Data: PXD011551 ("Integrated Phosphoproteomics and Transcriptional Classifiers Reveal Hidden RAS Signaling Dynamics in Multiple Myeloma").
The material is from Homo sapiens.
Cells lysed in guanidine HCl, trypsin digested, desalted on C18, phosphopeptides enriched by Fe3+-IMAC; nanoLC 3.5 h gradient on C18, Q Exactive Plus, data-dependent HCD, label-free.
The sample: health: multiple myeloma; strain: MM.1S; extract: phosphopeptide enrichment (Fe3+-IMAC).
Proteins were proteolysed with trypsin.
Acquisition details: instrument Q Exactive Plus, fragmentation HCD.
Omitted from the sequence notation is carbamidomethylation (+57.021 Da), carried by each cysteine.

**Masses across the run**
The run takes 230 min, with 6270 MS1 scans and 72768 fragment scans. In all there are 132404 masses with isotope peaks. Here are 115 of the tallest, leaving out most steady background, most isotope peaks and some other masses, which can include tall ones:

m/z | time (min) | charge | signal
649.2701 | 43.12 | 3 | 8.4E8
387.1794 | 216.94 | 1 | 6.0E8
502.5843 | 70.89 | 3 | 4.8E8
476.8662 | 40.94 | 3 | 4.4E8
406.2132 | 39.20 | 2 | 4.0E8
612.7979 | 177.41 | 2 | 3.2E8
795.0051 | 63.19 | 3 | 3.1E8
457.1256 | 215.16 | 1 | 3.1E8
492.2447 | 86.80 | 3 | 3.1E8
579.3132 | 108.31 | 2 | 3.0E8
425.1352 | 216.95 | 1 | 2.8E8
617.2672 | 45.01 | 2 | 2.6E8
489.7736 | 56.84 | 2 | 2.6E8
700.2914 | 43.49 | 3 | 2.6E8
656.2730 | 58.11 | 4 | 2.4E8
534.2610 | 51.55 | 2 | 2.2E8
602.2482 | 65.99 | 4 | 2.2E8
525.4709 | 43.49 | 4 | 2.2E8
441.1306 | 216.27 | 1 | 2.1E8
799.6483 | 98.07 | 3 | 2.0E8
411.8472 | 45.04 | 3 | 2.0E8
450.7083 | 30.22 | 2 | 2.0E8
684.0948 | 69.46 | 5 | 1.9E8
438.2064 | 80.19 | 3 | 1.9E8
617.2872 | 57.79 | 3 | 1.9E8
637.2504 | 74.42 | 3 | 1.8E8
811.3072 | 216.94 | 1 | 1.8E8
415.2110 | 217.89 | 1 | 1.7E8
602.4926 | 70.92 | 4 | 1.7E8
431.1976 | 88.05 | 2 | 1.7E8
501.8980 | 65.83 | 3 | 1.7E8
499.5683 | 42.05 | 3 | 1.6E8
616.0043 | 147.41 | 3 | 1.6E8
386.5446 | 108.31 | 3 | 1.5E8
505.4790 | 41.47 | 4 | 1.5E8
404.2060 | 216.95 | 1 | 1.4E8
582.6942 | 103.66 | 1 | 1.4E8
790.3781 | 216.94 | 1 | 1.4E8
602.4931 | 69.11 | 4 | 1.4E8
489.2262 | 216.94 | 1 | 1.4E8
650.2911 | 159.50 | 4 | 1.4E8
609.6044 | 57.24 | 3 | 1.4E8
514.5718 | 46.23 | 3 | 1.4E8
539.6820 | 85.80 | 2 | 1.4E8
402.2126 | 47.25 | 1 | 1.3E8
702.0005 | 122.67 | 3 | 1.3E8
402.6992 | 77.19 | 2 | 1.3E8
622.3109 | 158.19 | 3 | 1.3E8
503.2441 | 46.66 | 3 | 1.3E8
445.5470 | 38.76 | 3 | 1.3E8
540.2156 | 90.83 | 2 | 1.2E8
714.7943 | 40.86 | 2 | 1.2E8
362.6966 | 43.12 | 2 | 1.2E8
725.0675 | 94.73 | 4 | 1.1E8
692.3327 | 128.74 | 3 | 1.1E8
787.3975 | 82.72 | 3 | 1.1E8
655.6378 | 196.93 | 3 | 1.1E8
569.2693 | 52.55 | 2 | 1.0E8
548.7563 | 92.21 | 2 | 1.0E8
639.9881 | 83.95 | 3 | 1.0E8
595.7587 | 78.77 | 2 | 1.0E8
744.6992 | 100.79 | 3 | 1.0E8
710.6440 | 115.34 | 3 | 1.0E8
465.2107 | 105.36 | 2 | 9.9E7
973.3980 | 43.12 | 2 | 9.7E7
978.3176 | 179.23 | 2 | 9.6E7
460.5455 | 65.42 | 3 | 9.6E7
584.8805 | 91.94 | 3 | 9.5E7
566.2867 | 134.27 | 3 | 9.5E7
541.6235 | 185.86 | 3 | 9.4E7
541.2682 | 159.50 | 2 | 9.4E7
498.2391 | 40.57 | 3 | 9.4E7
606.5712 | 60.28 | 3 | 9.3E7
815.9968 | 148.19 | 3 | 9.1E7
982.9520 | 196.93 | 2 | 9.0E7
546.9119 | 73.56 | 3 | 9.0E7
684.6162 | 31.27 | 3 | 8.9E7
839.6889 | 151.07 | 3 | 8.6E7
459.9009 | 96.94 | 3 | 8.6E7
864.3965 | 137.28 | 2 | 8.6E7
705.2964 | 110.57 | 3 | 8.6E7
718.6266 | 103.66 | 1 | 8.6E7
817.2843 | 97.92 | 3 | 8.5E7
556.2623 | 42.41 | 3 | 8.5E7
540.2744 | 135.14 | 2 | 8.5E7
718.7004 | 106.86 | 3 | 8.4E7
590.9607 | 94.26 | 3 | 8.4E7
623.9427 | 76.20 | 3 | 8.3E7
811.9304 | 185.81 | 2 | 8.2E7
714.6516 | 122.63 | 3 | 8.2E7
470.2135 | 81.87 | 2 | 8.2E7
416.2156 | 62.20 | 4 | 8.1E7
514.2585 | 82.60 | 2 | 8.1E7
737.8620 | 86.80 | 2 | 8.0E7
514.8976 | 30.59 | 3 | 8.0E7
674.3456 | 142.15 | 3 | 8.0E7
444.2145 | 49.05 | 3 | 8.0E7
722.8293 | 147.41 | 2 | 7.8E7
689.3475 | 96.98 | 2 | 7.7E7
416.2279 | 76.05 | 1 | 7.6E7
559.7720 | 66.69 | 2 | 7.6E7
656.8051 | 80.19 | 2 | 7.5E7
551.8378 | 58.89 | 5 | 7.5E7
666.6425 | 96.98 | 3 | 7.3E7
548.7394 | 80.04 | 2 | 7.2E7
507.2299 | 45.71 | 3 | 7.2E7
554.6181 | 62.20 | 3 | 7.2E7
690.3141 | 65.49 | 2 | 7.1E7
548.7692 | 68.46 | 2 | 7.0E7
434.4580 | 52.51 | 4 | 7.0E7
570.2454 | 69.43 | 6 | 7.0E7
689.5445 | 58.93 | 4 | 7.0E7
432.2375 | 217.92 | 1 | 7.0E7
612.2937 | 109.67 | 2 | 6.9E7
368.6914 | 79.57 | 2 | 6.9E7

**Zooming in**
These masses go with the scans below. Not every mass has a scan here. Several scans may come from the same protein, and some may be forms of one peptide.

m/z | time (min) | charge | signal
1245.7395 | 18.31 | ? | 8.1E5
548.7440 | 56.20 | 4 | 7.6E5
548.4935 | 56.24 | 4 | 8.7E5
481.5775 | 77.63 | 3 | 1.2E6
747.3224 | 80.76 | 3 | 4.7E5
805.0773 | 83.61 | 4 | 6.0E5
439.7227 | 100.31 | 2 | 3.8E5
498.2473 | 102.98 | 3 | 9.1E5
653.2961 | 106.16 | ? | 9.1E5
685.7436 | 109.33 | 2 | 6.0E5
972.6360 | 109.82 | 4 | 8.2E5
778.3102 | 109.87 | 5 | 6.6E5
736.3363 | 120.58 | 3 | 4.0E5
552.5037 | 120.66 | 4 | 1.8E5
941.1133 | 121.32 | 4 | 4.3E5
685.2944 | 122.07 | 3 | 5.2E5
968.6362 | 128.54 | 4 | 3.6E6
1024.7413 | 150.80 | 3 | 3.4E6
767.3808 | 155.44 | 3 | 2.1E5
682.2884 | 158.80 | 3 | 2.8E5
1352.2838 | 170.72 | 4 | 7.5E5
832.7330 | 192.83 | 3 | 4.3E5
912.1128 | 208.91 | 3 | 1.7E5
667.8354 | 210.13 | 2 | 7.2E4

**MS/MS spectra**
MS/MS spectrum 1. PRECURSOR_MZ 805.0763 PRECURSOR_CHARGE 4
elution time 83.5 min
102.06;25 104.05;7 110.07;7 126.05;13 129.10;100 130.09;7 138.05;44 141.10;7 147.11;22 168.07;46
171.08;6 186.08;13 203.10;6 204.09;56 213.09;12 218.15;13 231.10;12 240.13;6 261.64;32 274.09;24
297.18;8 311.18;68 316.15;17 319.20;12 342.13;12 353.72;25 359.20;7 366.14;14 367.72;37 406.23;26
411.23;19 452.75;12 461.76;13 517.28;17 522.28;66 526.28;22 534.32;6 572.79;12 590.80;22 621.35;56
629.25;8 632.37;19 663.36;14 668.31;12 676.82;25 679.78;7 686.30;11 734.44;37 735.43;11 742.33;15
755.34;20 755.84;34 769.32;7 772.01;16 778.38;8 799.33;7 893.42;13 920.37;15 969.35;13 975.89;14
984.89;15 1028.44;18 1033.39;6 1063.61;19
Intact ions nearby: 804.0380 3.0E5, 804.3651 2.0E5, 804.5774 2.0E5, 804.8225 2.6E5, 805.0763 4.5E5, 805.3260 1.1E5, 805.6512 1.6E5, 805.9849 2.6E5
What each peak is:
immonium E	102.06
immonium M	104.05
immonium H	110.07
y1-18	129.10
y1-17	130.09
y1	147.11
int TE-28	203.10
int TE-18	213.09
y2	218.15
int TE	231.10
b2-17	240.13
b4^2+	261.64
b5^2+	311.18
y3	319.20
b6-17^2+	359.20
b6^2+	367.72
y4	406.23
b7^2+	411.23
b8-18^2+	452.75
b8^2+	461.76
b9-18^2+	517.28
b4	522.28
b9^2+	526.28
y5	534.32
b10^2+	590.80
b5	621.35
y11-98^2+	629.25
y6	663.36
b12-17^2+	668.31
b12^2+	676.82
y12-98^2+	679.78
b6	734.44
b13^2+	742.33
y7	778.38
y8	893.42
y17-98^2+	969.35
Best hit: KQQHVISTEEGDMM[+15.9949]ETNS[+79.9663]T[+79.9663]DDEKSTAK isolated at M+2
Conf.: 70%
Close rivals: KQQHVISTEEGDMM[+15.9949]ET[+79.9663]NS[+79.9663]TDDEKSTAK isolated at M+2 (confidence 15%); KQQHVISTEEGDMM[+15.9949]ET[+79.9663]NST[+79.9663]DDEKSTAK isolated at M+2 (confidence 10%); KQQHVISTEEGDM[+15.9949]MET[+79.9663]NS[+79.9663]TDDEKSTAK isolated at M+2 (confidence 10%)
Localization is not certain.

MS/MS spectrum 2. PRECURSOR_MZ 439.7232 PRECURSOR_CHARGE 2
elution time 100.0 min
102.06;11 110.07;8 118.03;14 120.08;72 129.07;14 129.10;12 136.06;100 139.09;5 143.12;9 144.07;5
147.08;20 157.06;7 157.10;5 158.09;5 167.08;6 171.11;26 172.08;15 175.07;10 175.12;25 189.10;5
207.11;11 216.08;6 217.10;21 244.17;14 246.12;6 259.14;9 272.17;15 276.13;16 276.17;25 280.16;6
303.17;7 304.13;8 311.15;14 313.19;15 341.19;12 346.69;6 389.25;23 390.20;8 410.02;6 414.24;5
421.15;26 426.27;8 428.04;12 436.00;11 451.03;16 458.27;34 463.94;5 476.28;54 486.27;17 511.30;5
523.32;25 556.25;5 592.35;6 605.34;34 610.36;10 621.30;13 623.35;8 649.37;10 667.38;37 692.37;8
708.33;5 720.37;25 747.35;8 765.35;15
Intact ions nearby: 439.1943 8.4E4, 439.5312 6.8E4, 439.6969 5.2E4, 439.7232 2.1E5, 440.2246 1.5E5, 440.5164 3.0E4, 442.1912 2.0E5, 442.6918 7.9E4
What each peak is:
y1-18	129.10
a2	143.12
b2	171.11
y2	244.17
y5^2+	311.15
y3-98	313.19
y4-98	426.27
y5-98	523.32
y6-98	610.36
y5	621.30
y7-98	667.38
y6	708.33
y7-18	747.35
y7	765.35
Best hit: IGSPLS[+79.9663]PK
Conf.: 99%
Close rivals: none

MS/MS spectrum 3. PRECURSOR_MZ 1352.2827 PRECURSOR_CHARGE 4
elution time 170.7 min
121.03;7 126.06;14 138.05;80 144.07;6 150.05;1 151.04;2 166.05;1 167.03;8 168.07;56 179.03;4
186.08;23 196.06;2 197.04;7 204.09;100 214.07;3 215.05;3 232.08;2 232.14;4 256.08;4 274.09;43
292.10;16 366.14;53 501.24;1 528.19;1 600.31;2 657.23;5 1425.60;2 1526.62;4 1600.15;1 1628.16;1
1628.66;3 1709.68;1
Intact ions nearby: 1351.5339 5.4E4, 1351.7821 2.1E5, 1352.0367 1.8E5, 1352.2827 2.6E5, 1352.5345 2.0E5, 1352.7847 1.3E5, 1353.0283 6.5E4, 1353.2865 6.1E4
What each peak is: -
Best hit: none found

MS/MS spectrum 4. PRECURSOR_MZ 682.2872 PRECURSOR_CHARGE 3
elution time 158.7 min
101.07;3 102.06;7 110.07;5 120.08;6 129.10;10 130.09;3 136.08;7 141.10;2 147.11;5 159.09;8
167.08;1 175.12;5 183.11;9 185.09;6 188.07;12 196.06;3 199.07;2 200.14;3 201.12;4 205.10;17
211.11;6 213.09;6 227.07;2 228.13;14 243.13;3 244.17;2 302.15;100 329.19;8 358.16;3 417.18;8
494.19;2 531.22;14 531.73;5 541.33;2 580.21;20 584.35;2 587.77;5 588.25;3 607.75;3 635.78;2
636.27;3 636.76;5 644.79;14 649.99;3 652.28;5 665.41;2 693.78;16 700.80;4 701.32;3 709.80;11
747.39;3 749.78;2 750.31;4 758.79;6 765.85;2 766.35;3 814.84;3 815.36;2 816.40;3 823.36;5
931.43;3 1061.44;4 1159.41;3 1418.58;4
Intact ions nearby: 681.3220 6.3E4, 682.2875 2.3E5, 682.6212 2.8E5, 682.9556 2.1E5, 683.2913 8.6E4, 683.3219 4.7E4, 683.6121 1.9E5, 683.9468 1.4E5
What each peak is:
immonium E	102.06
immonium H	110.07
immonium W	159.09
int DP-28	185.09
a2	200.14
y1	205.10
b2-17	211.11
int DP	213.09
b2	228.13
int LE	243.13
y2	302.15
int DLE	358.16
y3	417.18
b11^2+	607.75
b13-98^2+	644.79
b13^2+	693.78
b6	747.39
b14^2+	750.31
b15-98^2+	765.85
b15-98^2+ isotope	766.35
b15^2+	814.84
b16-98^2+	823.36
b8-98	931.43
Best hit: LNPHRES[+79.9663]DGGAGDLEDPW
Conf.: 99%
Close rivals: none

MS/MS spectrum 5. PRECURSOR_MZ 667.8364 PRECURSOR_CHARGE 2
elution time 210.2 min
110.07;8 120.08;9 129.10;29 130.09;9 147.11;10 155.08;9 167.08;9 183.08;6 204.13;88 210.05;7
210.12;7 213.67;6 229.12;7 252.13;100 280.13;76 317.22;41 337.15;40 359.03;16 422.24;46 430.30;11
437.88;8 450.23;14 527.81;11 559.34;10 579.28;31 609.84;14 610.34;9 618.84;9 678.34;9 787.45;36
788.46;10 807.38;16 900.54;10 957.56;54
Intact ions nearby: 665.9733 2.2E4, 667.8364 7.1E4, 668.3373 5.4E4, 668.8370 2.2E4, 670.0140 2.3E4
What each peak is:
y1-18	129.10
y1-17	130.09
y1	147.11
int PG	155.08
b2-98	183.08
y2	204.13
int EV	229.12
b3-98	280.13
y3	317.22
b4-98	337.15
y4	430.30
b5-98	450.23
y10^2+	527.81
y5	559.34
b6-98	579.28
prec-98^2+	618.84
b7-98	678.34
y7	787.45
b8-98	807.38
y8	900.54
y9	957.56
Best hit: [+42.0106]-AS[+79.9663]PGIEVELLGK
Conf.: 99%
Close rivals: none

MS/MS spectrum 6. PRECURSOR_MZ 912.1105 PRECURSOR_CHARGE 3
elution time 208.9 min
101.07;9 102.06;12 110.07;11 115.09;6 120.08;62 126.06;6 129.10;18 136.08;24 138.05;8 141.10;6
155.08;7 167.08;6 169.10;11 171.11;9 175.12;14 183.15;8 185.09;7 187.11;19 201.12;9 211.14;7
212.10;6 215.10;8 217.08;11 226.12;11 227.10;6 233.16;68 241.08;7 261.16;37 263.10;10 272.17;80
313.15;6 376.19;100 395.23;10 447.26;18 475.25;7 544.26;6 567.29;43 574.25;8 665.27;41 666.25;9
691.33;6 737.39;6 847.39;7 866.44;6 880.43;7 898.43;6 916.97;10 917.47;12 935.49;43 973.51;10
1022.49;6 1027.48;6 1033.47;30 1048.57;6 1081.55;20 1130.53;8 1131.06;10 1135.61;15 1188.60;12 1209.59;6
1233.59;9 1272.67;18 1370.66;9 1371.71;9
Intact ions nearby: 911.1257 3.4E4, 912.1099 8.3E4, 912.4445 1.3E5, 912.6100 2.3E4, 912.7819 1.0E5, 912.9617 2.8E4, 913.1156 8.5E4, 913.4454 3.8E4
What each peak is:
immonium E	102.06
immonium H	110.07
immonium F	120.08
int VS-18	169.10
int AV	171.11
y1	175.12
int LP-28	183.15
int VS	187.11
int SL	201.12
int LP	211.14
int DV	215.10
int SE	217.08
int PE	227.10
a2	233.16
b2	261.16
int FD	263.10
y2	272.17
b3	376.19
a4	447.26
b4	475.25
y5-98	567.29
y5	665.27
b6	691.33
y7-98	737.39
y17-98^2+	866.44
y18-98^2+	916.97
y18-98^2+ isotope	917.47
y9-98	935.49
y19-98^2+	973.51
y9	1033.47
y21-98^2+	1081.55
y21^2+	1130.53
y11-98	1135.61
y23-98^2+	1188.60
y11	1233.59
y12-98	1272.67
y12	1370.66
Best hit: LFDVSEITSAAMVHSLPTAVPES[+79.9663]PR
Conf.: 99%
Close rivals: none

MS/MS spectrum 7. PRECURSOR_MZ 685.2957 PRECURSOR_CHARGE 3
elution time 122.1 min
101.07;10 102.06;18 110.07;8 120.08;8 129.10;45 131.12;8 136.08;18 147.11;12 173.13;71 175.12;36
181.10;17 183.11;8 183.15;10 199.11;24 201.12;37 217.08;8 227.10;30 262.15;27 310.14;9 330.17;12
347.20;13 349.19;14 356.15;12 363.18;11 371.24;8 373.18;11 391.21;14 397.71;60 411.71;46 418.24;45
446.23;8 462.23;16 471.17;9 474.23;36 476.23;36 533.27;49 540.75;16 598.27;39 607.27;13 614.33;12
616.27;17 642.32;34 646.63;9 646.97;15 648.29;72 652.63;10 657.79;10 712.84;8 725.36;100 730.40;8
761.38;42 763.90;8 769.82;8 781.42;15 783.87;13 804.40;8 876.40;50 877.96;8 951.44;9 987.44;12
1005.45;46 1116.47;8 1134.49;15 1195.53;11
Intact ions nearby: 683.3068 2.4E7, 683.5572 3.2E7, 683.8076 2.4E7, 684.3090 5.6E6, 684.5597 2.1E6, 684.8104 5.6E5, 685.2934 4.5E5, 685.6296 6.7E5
What each peak is:
immonium E	102.06
y1	175.12
int TP-18	181.10
int TP	199.11
b2	217.08
int PE	227.10
y3	347.20
int PEE	356.15
b7-98^2+	363.18
b3	373.18
b8-98^2+	411.71
y4	418.24
a4	446.23
int PEED	471.17
b4	474.23
b9-98^2+	476.23
y5	533.27
b10-98^2+	540.75
b11-98^2+	598.27
y11-18^2+	607.27
a6	614.33
y11^2+	616.27
b6	642.32
y6	648.29
prec-98^3+	652.63
y12-98^2+	657.79
b7-98	725.36
y7	761.38
y8	876.40
b9-98	951.44
y9-18	987.44
y9	1005.45
y10-18	1116.47
y10	1134.49
b11-98	1195.53
Best hit: TDRTPAT[+79.9663]PEEDLDDATAR
Conf.: 99%
Close rivals: none

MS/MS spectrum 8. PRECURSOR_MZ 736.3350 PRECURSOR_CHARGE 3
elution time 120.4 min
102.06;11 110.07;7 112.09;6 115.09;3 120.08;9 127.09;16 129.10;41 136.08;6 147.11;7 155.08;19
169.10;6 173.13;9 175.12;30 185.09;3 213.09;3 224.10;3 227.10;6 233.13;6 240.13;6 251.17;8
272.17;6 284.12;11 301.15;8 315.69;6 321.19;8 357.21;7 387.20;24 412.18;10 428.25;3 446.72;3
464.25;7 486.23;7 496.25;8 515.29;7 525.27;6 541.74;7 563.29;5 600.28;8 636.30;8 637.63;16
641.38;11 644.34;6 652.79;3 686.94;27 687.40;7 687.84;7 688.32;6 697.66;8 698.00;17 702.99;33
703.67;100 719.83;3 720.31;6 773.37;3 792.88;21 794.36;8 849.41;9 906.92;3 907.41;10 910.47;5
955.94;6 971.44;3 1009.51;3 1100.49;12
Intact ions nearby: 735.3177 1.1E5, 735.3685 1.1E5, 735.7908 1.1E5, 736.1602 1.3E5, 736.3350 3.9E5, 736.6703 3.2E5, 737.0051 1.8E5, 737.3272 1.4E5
What each peak is:
immonium E	102.06
immonium R-17	112.09
a2	127.09
b2	155.08
y1	175.12
int PD-28	185.09
int PD	213.09
int PE	227.10
b3	284.12
y3	387.20
b4	412.18
y8-98^2+	486.23
y4	515.29
b5	525.27
y10-98^2+	600.28
y5	644.34
prec-98^3+	703.67
y6	773.37
y13-98^2+	792.88
y14-98^2+	849.41
b8	910.47
y8-98	971.44
y9-98	1100.49
Best hit: GPEQIKQEVES[+79.9663]EEEKPDR
Conf.: 99%
Close rivals: none

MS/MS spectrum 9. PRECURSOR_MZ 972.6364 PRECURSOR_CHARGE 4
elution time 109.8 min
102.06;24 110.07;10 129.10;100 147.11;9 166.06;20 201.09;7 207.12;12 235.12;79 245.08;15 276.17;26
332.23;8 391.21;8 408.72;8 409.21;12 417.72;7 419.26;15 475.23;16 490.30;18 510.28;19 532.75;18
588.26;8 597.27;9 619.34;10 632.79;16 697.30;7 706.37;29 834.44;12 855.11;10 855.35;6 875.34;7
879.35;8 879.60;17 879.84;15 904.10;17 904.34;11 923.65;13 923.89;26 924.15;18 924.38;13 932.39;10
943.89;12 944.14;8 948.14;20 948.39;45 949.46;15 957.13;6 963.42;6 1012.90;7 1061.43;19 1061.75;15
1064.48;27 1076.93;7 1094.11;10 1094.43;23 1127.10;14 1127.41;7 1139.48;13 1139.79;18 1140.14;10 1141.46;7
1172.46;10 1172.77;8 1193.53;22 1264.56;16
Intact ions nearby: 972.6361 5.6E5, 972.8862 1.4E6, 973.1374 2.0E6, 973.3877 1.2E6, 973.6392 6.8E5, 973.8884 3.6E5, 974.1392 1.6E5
What each peak is:
immonium E	102.06
immonium H	110.07
y1-18	129.10
y1	147.11
int EA	201.09
int PH-28	207.12
int PH	235.12
int ED	245.08
b2	276.17
y3	332.23
y8-18^2+	408.72
y8-17^2+	409.21
y8^2+	417.72
y4	419.26
y9^2+	475.23
y5	490.30
b4	510.28
y10^2+	532.75
y11-18^2+	588.26
y11^2+	597.27
y6	619.34
y12^2+	632.79
y13^2+	697.30
y7	706.37
y8	834.44
prec-98^4+	948.14
y17^2+	948.39
y9	949.46
y10	1064.48
b18-98^2+	1076.93
b19-98^2+	1141.46
y11	1193.53
y12	1264.56
Best hit: FKPHPSNM[+15.9949]MS[+79.9663]KLS[+79.9663]SEDEEEDEAEDDQSEASGKK
Conf.: 15%
Close rivals: FKPHPSNMM[+15.9949]SKLS[+79.9663]S[+79.9663]EDEEEDEAEDDQSEASGKK (confidence 15%); FKPHPSNM[+15.9949]MS[+79.9663]KLSS[+79.9663]EDEEEDEAEDDQSEASGKK (confidence 15%); FKPHPS[+79.9663]NM[+15.9949]MS[+79.9663]KLSSEDEEEDEAEDDQSEASGKK (confidence 15%)
Localization is not certain.

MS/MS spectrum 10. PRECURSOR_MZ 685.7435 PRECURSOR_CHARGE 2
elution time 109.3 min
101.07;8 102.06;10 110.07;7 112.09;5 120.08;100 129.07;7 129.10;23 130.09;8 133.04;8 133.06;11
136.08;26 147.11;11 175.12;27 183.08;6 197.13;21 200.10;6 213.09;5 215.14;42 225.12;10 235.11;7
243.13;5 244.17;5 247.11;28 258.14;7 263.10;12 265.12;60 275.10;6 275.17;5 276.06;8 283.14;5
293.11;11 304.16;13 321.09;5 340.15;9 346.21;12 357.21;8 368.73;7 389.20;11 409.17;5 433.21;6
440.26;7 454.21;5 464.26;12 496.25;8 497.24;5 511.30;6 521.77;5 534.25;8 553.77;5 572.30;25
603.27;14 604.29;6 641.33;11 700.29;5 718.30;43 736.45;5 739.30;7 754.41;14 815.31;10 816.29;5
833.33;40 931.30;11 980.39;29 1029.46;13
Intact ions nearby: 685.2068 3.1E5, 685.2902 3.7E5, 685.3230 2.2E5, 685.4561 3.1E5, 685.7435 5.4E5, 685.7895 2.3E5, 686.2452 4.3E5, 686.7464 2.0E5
What each peak is:
a1	102.06
immonium R-17	112.09
immonium F	120.08
immonium Y	136.08
y1	175.12
int FD-28	235.11
int FD	263.10
a2	265.12
b2-18	275.10
b2	293.11
y2	304.16
y3	433.21
y4	534.25
y5-98	603.27
y6-98	718.30
y7-98	833.33
y7	931.30
y8-98	980.39
Best hit: EYFDDS[+79.9663]TEER
Conf.: 95%
Close rivals: none

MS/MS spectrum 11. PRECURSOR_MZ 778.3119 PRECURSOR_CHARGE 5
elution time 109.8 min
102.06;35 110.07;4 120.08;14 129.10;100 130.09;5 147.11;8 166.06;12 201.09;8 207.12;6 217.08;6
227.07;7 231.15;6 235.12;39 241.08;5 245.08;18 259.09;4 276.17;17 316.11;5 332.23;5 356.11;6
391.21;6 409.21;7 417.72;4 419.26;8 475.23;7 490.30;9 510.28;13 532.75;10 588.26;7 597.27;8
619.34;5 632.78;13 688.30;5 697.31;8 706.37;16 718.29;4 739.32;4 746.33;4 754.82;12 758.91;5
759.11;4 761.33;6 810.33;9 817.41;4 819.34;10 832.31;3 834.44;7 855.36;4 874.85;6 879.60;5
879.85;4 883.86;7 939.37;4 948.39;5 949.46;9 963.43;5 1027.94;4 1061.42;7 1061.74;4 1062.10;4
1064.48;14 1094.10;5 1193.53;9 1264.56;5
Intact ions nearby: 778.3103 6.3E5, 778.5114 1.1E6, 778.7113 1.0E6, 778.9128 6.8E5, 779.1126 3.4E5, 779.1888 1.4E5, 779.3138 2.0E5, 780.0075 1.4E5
What each peak is:
immonium E	102.06
immonium H	110.07
immonium F	120.08
y1-18	129.10
y1-17	130.09
y1	147.11
int EA	201.09
int PH-28	207.12
int SE	217.08
int ED-18	227.07
int PH	235.12
int EE-18	241.08
int ED	245.08
int EE	259.09
b2	276.17
int DEA	316.11
y3	332.23
y8-17^2+	409.21
y8^2+	417.72
y4	419.26
y9^2+	475.23
y5	490.30
b4	510.28
y10^2+	532.75
y11-18^2+	588.26
y11^2+	597.27
y6	619.34
y12^2+	632.78
y13-18^2+	688.30
y13^2+	697.31
y7	706.37
b12-17^2+	739.32
y14^2+	754.82
y15-18^2+	810.33
y8-17	817.41
y15^2+	819.34
b20^3+	832.31
y8	834.44
b14^2+	874.85
y16^2+	883.86
b15^2+	939.37
y17^2+	948.39
y9	949.46
y10	1064.48
y11	1193.53
y12	1264.56
Best hit: FKPHPSNM[+15.9949]MS[+79.9663]KLS[+79.9663]SEDEEEDEAEDDQSEASGKK
Conf.: 20%
Close rivals: FKPHPS[+79.9663]NM[+15.9949]MS[+79.9663]KLSSEDEEEDEAEDDQSEASGKK (confidence 15%); FKPHPS[+79.9663]NM[+15.9949]MSKLS[+79.9663]SEDEEEDEAEDDQSEASGKK (confidence 15%); FKPHPSNM[+15.9949]MS[+79.9663]KLSS[+79.9663]EDEEEDEAEDDQSEASGKK (confidence 15%)
Localization is not certain.

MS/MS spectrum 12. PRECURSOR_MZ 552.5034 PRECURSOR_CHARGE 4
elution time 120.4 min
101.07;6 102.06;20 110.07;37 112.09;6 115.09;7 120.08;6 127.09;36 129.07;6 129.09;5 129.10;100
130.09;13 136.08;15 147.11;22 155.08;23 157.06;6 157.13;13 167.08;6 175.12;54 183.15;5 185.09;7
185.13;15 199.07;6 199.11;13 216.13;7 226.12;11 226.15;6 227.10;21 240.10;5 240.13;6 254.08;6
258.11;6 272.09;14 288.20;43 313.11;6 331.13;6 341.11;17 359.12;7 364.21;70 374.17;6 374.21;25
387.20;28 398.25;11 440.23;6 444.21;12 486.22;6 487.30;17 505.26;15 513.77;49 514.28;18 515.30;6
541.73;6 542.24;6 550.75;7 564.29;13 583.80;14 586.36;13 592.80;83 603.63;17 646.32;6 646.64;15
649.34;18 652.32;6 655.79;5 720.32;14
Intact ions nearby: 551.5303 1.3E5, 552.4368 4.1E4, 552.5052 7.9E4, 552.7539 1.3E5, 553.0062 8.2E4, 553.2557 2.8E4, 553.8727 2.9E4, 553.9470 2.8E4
The same neutral mass as scan 8, at another charge and at about the same time. The peaks in common include scan 8's b2, y1, y3 and y4.
What each peak is:
immonium Q	101.07
immonium E	102.06
immonium R-17	112.09
a2	127.09
b2	155.08
y1	175.12
y3	387.20
y8-98^2+	486.22
y4	515.30
y9-98^2+	550.75
Best hit: GPEQIKQEVES[+79.9663]EEEKPDR
Conf.: 90%
Close rivals: none

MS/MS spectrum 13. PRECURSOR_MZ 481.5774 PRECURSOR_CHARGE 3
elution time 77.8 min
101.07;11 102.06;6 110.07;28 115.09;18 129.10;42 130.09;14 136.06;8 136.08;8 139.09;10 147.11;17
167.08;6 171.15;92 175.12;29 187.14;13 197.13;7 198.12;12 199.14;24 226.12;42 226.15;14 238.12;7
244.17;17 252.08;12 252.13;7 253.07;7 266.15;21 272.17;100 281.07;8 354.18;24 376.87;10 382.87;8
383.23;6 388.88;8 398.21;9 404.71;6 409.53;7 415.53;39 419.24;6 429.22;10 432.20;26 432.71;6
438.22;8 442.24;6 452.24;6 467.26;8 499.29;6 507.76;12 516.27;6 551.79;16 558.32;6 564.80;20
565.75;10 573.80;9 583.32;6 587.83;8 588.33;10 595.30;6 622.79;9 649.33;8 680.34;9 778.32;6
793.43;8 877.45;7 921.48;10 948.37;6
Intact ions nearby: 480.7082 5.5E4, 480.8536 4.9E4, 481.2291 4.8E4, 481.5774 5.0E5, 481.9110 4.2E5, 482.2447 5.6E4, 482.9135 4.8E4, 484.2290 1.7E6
What each peak is:
immonium Q	101.07
immonium H	110.07
a2	171.15
y1	175.12
b2	199.14
y2	272.17
int PQQ	354.18
y10^3+	415.53
y4-98	442.24
int PQQI	467.26
y9-17^2+	565.75
y10-98^2+	573.80
y10^2+	622.79
y6-98	680.34
y6	778.32
y7-98	793.43
y8-98	921.48
Best hit: VVPQQITHTS[+79.9663]PR
Conf.: 80%
Close rivals: VVPQQITHT[+79.9663]SPR (confidence 10%); VVPQQIT[+79.9663]HTSPR (confidence 5%)
Localization is not certain.

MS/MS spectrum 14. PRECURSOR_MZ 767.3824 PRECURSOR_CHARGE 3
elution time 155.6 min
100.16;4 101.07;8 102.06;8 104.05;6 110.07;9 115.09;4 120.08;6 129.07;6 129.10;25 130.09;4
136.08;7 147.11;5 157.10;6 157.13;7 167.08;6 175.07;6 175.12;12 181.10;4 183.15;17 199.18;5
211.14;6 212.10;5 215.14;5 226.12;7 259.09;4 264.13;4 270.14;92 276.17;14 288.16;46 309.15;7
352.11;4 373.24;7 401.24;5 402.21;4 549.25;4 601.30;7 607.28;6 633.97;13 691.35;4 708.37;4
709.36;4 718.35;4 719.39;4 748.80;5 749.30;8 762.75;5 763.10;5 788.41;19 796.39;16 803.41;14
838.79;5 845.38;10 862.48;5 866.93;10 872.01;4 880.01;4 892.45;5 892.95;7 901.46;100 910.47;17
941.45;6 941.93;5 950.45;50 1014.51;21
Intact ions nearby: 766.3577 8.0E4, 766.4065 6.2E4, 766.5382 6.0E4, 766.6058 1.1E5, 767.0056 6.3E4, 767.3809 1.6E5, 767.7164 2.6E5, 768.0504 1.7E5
What each peak is:
immonium E	102.06
immonium M	104.05
immonium H	110.07
b2	175.07
y1	175.12
int IP-28	183.15
int IP	211.14
int PN	212.10
b3-18	270.14
y2	276.17
b3	288.16
int PNP	309.15
a4	373.24
b4	401.24
y7^2+	402.21
y5	607.28
y15-98^2+	796.39
y7	803.41
y15^2+	845.38
y17-98^2+	901.46
y17-18^2+	941.45
y17-17^2+	941.93
y17^2+	950.45
y9	1014.51
Best hit: SSLIPISGHRAS[+79.9663]PNPVAMETR
Conf.: 65%
Close rivals: SSLIPIS[+79.9663]GHRASPNPVAMETR (confidence 25%)
Localization is not certain.

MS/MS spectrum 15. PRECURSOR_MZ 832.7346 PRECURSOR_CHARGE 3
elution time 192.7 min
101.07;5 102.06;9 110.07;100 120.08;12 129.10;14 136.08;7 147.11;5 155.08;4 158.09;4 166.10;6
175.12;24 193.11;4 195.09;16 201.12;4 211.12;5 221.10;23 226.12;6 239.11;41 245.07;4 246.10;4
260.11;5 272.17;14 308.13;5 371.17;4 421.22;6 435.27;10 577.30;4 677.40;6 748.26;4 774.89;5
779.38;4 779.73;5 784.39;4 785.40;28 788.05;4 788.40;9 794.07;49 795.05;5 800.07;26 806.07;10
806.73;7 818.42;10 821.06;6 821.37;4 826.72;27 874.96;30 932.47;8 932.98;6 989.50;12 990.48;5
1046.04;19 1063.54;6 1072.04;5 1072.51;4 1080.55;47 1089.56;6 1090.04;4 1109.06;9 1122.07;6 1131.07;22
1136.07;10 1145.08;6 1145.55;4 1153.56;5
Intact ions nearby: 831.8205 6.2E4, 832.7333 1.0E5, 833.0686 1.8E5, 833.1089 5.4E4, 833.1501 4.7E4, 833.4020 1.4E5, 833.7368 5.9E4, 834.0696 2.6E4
What each peak is:
immonium Q	101.07
immonium E	102.06
immonium H	110.07
immonium F	120.08
y1-17	158.09
y1	175.12
int LS	201.12
a2	211.12
b2-18	221.10
b2	239.11
int DE	245.07
b3-98	308.13
b4-98	421.22
y3	435.27
y5	677.40
b6	748.26
y12^2+	774.89
prec-98^3+	800.07
y13^2+	818.42
prec-18^3+	826.72
y14^2+	874.96
y15^2+	932.47
y16^2+	989.50
y17^2+	1046.04
y8	1063.54
y18-98^2+	1080.55
y19-98^2+	1131.07
Best hit: HTS[+79.9663]LNDLSLTRDEQEIEFLR
Conf.: 98%
Close rivals: none

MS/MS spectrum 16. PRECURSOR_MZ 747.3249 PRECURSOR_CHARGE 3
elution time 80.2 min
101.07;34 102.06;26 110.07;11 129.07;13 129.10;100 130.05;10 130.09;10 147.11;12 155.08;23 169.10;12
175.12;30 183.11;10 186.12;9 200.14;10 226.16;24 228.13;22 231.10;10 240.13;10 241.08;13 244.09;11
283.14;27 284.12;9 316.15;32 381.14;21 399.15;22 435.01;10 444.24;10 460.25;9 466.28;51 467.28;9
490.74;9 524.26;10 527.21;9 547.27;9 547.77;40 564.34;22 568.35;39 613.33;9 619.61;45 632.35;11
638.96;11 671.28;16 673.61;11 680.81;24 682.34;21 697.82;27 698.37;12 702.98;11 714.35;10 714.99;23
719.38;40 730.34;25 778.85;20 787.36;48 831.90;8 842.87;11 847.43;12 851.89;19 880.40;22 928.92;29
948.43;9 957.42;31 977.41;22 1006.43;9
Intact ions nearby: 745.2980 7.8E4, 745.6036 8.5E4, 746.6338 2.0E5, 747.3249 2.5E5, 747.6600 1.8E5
What each peak is:
immonium Q	101.07
immonium E	102.06
y1-18	129.10
y1-17	130.09
y1	147.11
a2	200.14
b2	228.13
y9^2+	524.26
y5	632.35
y12-98^2+	680.81
y6	719.38
y13-98^2+	730.34
y14-98^2+	787.36
y7	847.43
y15-98^2+	851.89
y16-98^2+	880.40
y17-98^2+	928.92
y18-98^2+	957.42
y18^2+	1006.43
Best hit: LNGPGENVS[+79.9663]EDEAQSSNQRK isolated at M+1
Conf.: 95%
Close rivals: none

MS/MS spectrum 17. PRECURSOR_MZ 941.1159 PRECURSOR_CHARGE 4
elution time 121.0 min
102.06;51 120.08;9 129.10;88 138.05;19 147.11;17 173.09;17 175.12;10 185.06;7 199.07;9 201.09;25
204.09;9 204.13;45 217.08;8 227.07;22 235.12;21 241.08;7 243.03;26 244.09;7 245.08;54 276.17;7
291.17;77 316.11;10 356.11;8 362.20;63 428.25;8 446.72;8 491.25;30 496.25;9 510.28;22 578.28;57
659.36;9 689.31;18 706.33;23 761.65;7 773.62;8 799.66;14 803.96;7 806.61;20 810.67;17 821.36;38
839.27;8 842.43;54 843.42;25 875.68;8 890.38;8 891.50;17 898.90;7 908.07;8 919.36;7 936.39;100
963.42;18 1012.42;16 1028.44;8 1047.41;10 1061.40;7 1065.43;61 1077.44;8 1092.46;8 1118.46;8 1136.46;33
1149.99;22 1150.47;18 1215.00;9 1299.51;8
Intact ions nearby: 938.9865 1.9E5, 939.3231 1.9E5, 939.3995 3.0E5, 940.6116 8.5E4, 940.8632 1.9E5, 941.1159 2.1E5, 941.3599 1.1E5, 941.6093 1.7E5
What each peak is:
immonium E	102.06
immonium F	120.08
y1-18	129.10
y1	147.11
y4-17^2+	173.09
int SE-18	199.07
int EA	201.09
y2	204.13
int SE	217.08
int ED-18	227.07
int PH	235.12
int DQ	244.09
int ED	245.08
b2	276.17
y3	291.17
int DEA	316.11
y4	362.20
y5	491.25
b4	510.28
y6	578.28
y7-17	689.31
y7	706.33
y8	821.36
b15-98^2+	890.38
y9-17	919.36
y9	936.39
b17-98^2+	1012.42
y10-18	1047.41
b17^2+	1061.40
y10	1065.43
y11-18	1118.46
y11	1136.46
Best hit: FKPHPSNMM[+15.9949]S[+79.9663]KLS[+79.9663]SEDEEEDEAEDDQSEASGK isolated at M+2
Conf.: 15%
Close rivals: FKPHPS[+79.9663]NMM[+15.9949]S[+79.9663]KLSSEDEEEDEAEDDQSEASGK isolated at M+2 (confidence 15%); FKPHPS[+79.9663]NM[+15.9949]MS[+79.9663]KLSSEDEEEDEAEDDQSEASGK isolated at M+2 (confidence 15%); FKPHPS[+79.9663]NMM[+15.9949]SKLS[+79.9663]SEDEEEDEAEDDQSEASGK isolated at M+2 (confidence 15%)
Localization is not certain.

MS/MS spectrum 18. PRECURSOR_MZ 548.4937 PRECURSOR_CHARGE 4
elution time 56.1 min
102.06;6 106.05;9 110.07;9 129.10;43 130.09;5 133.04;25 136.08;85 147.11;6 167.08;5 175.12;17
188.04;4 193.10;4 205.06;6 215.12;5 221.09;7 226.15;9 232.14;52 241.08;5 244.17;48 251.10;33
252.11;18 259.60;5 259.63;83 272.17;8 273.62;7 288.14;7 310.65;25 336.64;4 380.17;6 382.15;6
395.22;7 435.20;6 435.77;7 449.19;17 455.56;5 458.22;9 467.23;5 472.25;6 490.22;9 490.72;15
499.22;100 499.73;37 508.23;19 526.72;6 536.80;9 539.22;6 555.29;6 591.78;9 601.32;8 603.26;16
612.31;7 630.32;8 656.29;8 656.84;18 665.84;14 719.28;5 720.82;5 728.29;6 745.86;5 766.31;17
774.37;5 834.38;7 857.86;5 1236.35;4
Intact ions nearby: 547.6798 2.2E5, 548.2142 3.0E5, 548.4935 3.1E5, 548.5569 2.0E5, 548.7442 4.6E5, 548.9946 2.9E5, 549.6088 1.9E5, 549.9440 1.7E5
What each peak is:
immonium E	102.06
immonium H	110.07
y1-18	129.10
y1-17	130.09
immonium C(cam)	133.04
y1	147.11
y2-18	226.15
y2	244.17
b2	252.11
b6-98^2+	273.62
b8-98^2+	382.15
y8^2+	435.77
b5-98	449.19
y10^2+	536.80
y11^2+	601.32
b7-98	603.26
y12-18^2+	656.84
y12^2+	665.84
y13^2+	745.86
y14^2+	774.37
Best hit: NHAGS[+79.9663]PGCEESDAGKEKLPK
Conf.: 99%
Close rivals: none

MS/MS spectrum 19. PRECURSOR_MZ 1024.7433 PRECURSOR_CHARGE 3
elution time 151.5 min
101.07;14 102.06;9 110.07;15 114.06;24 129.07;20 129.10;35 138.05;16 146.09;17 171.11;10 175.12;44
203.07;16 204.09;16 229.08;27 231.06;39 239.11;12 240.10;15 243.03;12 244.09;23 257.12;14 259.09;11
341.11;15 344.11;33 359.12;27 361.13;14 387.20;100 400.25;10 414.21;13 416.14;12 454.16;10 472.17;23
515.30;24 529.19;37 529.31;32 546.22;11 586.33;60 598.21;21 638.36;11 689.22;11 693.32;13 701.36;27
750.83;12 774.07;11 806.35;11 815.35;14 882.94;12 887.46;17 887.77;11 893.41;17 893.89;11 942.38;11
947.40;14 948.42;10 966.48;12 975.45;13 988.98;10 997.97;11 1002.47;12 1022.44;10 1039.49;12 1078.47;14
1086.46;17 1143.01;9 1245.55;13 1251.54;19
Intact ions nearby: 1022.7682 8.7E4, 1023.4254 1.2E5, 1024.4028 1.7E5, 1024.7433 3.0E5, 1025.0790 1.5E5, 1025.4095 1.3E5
What each peak is: -
Best hit: unidentified

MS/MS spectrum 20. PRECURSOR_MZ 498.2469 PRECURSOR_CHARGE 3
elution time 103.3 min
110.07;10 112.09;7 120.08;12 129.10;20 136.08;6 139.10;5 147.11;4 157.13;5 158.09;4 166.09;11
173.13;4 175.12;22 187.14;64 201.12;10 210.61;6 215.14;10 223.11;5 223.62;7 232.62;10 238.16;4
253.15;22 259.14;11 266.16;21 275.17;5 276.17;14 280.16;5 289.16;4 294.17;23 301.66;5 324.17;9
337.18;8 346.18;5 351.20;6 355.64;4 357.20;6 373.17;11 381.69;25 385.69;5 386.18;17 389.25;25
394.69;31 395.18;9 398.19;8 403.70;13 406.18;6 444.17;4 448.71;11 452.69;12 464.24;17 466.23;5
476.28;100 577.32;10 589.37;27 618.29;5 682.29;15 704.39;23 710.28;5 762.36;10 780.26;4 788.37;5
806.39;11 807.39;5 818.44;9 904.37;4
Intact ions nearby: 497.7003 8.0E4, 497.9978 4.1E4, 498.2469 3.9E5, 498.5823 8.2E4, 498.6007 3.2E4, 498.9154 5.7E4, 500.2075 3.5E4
What each peak is:
immonium H	110.07
immonium R-17	112.09
y1-17	158.09
int LS-28	173.13
y1	175.12
int LT-28	187.14
int LS	201.12
int LT	215.14
b4-98^2+	232.62
y2-17	259.14
y2	276.17
b5-98^2+	289.16
b2	294.17
b6-98^2+	346.18
y3	389.25
b7-98^2+	403.70
b7-17^2+	444.17
b7^2+	452.69
b4-98	464.24
y4	476.28
b5-98	577.32
y5	589.37
y6	704.39
b7-98	806.39
y7	818.44
b7	904.37
Best hit: RHTS[+79.9663]LNDLSLTR
Conf.: 65%
Close rivals: RHT[+79.9663]SLNDLSLTR (confidence 35%)
Localization is not certain.

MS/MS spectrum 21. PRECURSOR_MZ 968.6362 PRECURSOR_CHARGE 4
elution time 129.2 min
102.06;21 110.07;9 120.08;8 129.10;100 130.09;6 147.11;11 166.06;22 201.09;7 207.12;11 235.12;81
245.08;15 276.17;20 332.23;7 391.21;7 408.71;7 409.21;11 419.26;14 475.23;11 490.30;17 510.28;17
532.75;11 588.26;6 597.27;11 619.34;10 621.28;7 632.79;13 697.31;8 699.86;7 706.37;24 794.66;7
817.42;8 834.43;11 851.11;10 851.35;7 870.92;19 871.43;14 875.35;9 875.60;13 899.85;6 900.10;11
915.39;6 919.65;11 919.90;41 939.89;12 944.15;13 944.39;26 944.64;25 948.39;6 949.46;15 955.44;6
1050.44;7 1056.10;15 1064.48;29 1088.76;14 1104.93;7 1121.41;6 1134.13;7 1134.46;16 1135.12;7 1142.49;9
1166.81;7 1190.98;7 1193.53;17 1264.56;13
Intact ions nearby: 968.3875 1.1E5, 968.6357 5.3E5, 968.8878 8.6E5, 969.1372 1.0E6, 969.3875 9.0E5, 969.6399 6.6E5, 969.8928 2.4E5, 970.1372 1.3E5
What each peak is:
immonium E	102.06
immonium H	110.07
immonium F	120.08
y1-18	129.10
y1-17	130.09
y1	147.11
int EA	201.09
int PH-28	207.12
int PH	235.12
int ED	245.08
b2	276.17
y3	332.23
y8-18^2+	408.71
y8-17^2+	409.21
y4	419.26
y9^2+	475.23
y5	490.30
b4	510.28
y10^2+	532.75
y11-18^2+	588.26
y11^2+	597.27
y6	619.34
y12^2+	632.79
y13^2+	697.31
b12^2+	699.86
y7	706.37
y8	834.43
y16-17^2+	875.35
y31^4+	899.85
y31^4+ isotope	900.10
prec-98^4+	944.15
y17^2+	948.39
y9	949.46
y10	1064.48
y20-98^2+	1104.93
y29^3+	1121.41
b20-98^2+	1190.98
y11	1193.53
y12	1264.56
Best hit: FKPHPSNMMSKLS[+79.9663]S[+79.9663]EDEEEDEAEDDQSEASGKK
Conf.: 55%
Close rivals: FKPHPSNMMS[+79.9663]KLSS[+79.9663]EDEEEDEAEDDQSEASGKK (confidence 20%); FKPHPS[+79.9663]NMMSKLSS[+79.9663]EDEEEDEAEDDQSEASGKK (confidence 10%)
Localization is not certain.

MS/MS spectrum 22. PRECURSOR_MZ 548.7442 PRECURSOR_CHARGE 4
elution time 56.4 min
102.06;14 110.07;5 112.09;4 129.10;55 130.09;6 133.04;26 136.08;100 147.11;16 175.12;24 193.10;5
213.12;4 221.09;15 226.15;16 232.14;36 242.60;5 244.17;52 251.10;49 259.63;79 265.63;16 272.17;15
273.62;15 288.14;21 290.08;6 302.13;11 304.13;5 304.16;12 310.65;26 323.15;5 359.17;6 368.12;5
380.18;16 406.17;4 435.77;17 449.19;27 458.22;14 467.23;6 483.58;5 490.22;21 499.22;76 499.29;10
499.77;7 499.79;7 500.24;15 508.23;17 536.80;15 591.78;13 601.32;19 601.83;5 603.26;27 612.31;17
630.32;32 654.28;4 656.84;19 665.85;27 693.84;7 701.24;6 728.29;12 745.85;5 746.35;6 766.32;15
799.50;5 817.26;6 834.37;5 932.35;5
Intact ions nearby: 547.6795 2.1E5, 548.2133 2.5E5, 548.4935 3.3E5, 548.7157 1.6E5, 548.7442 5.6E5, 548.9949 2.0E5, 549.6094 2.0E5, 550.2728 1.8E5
What each peak is:
immonium E	102.06
immonium H	110.07
y1-18	129.10
y1-17	130.09
immonium C(cam)	133.04
y1	147.11
y2-18	226.15
y2	244.17
b6-98^2+	273.62
b7-98^2+	302.13
b3	323.15
y8^2+	435.77
b5-98	449.19
y10^2+	536.80
y11^2+	601.32
b7-98	603.26
y12-18^2+	656.84
y12^2+	665.85
b7	701.24
y13^2+	745.85
y13^2+ isotope	746.35
y7	799.50
Best hit: NHAGS[+79.9663]PGCEESDAGKEKLPK isolated at M+1
Conf.: 99%
Close rivals: none

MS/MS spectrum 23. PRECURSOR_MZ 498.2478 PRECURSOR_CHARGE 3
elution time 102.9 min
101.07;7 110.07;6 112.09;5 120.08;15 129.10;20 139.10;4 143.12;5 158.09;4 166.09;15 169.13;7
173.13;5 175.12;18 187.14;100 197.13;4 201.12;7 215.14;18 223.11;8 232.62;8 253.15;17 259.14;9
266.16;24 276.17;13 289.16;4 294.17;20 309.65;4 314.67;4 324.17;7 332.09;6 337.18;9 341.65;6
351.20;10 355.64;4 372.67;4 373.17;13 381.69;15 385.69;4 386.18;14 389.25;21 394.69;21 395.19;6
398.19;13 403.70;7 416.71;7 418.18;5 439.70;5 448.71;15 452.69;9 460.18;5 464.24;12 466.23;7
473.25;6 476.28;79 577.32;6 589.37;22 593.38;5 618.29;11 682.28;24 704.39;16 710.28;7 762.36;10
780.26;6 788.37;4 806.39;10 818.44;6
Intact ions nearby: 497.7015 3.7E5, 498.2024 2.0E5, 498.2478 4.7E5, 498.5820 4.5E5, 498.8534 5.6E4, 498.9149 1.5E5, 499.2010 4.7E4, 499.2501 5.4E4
What each peak is:
immonium H	110.07
immonium R-17	112.09
y1-17	158.09
y1	175.12
b4-98^2+	232.62
y2-17	259.14
y2	276.17
b5-98^2+	289.16
b2	294.17
y3	389.25
b7-98^2+	403.70
b7^2+	452.69
b4-98	464.24
y4	476.28
b5-98	577.32
y5	589.37
y6	704.39
b7-98	806.39
y7	818.44
Best hit: RHTS[+79.9663]LNDLSLTR
Conf.: 60%
Close rivals: RHT[+79.9663]SLNDLSLTR (confidence 40%)
Localization is not certain.

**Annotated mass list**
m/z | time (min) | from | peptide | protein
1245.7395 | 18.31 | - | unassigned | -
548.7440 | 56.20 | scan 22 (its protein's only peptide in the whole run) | NHAGS[+79.9663]PGCEESDAGKEKLPK isolated at M+1 | CASP2 (rests on one peptide)
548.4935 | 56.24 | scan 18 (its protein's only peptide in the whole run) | NHAGS[+79.9663]PGCEESDAGKEKLPK | CASP2 (rests on one peptide)
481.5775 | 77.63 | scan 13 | VVPQQITHTS[+79.9663]PR (site uncertain) | SAP130
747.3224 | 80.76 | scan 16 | LNGPGENVS[+79.9663]EDEAQSSNQRK isolated at M+1 | LARP1B
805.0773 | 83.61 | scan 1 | KQQHVISTEEGDMM[+15.9949]ETNS[+79.9663]T[+79.9663]DDEKSTAK isolated at M+2 (site uncertain) | SAP130
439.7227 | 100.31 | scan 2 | IGSPLS[+79.9663]PK | LARP1B
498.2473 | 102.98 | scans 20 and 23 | RHTS[+79.9663]LNDLSLTR (site uncertain) | JAKMIP1
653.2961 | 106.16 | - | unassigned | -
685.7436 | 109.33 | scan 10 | EYFDDS[+79.9663]TEER | SRFBP1
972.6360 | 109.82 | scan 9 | FKPHPSNM[+15.9949]MS[+79.9663]KLS[+79.9663]SEDEEEDEAEDDQSEASGKK (only a guess) | NGDN, if the peptide is right
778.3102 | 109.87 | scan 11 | FKPHPSNM[+15.9949]MS[+79.9663]KLS[+79.9663]SEDEEEDEAEDDQSEASGKK (only a guess) | NGDN, if the peptide is right
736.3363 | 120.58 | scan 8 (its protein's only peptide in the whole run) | GPEQIKQEVES[+79.9663]EEEKPDR | KAT14 (rests on one peptide)
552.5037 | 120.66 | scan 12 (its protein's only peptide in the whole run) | GPEQIKQEVES[+79.9663]EEEKPDR | KAT14 (rests on one peptide)
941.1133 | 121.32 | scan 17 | FKPHPSNMM[+15.9949]S[+79.9663]KLS[+79.9663]SEDEEEDEAEDDQSEASGK isolated at M+2 (only a guess) | NGDN, if the peptide is right
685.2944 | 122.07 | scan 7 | TDRTPAT[+79.9663]PEEDLDDATAR | JAKMIP1
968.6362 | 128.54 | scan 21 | FKPHPSNMMSKLS[+79.9663]S[+79.9663]EDEEEDEAEDDQSEASGKK (site uncertain) | NGDN
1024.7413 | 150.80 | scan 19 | unassigned | -
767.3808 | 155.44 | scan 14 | SSLIPISGHRAS[+79.9663]PNPVAMETR (site uncertain) | SAP130
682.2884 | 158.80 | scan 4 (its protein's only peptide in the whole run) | LNPHRES[+79.9663]DGGAGDLEDPW | PPM1B (rests on one peptide)
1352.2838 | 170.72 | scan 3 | unassigned | -
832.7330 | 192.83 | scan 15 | HTS[+79.9663]LNDLSLTRDEQEIEFLR | JAKMIP1
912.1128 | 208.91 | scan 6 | LFDVSEITSAAMVHSLPTAVPES[+79.9663]PR | LARP1B
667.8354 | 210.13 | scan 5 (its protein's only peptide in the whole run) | [+42.0106]-AS[+79.9663]PGIEVELLGK | URGCP (rests on one peptide)

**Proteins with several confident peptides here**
- Scans 1, 13 and 14: 3 peptides of Histone deacetylase complex subunit SAP130 (SAP130, Q9H0E3). These scans cover residues 433-444, 454-474 and 838-864 of its 1048 residues.
- Scans 2, 6 and 16: 3 peptides of La-related protein 1B (LARP1B, Q659C4). These scans cover residues 52-71, 338-345 and 571-595 of its 914 residues.
- Scans 7, 15, 20 and 23: 3 peptides of Janus kinase and microtubule-interacting protein 1 (JAKMIP1, Q96N16). These scans cover residues 379-399 and 464-481 of its 626 residues.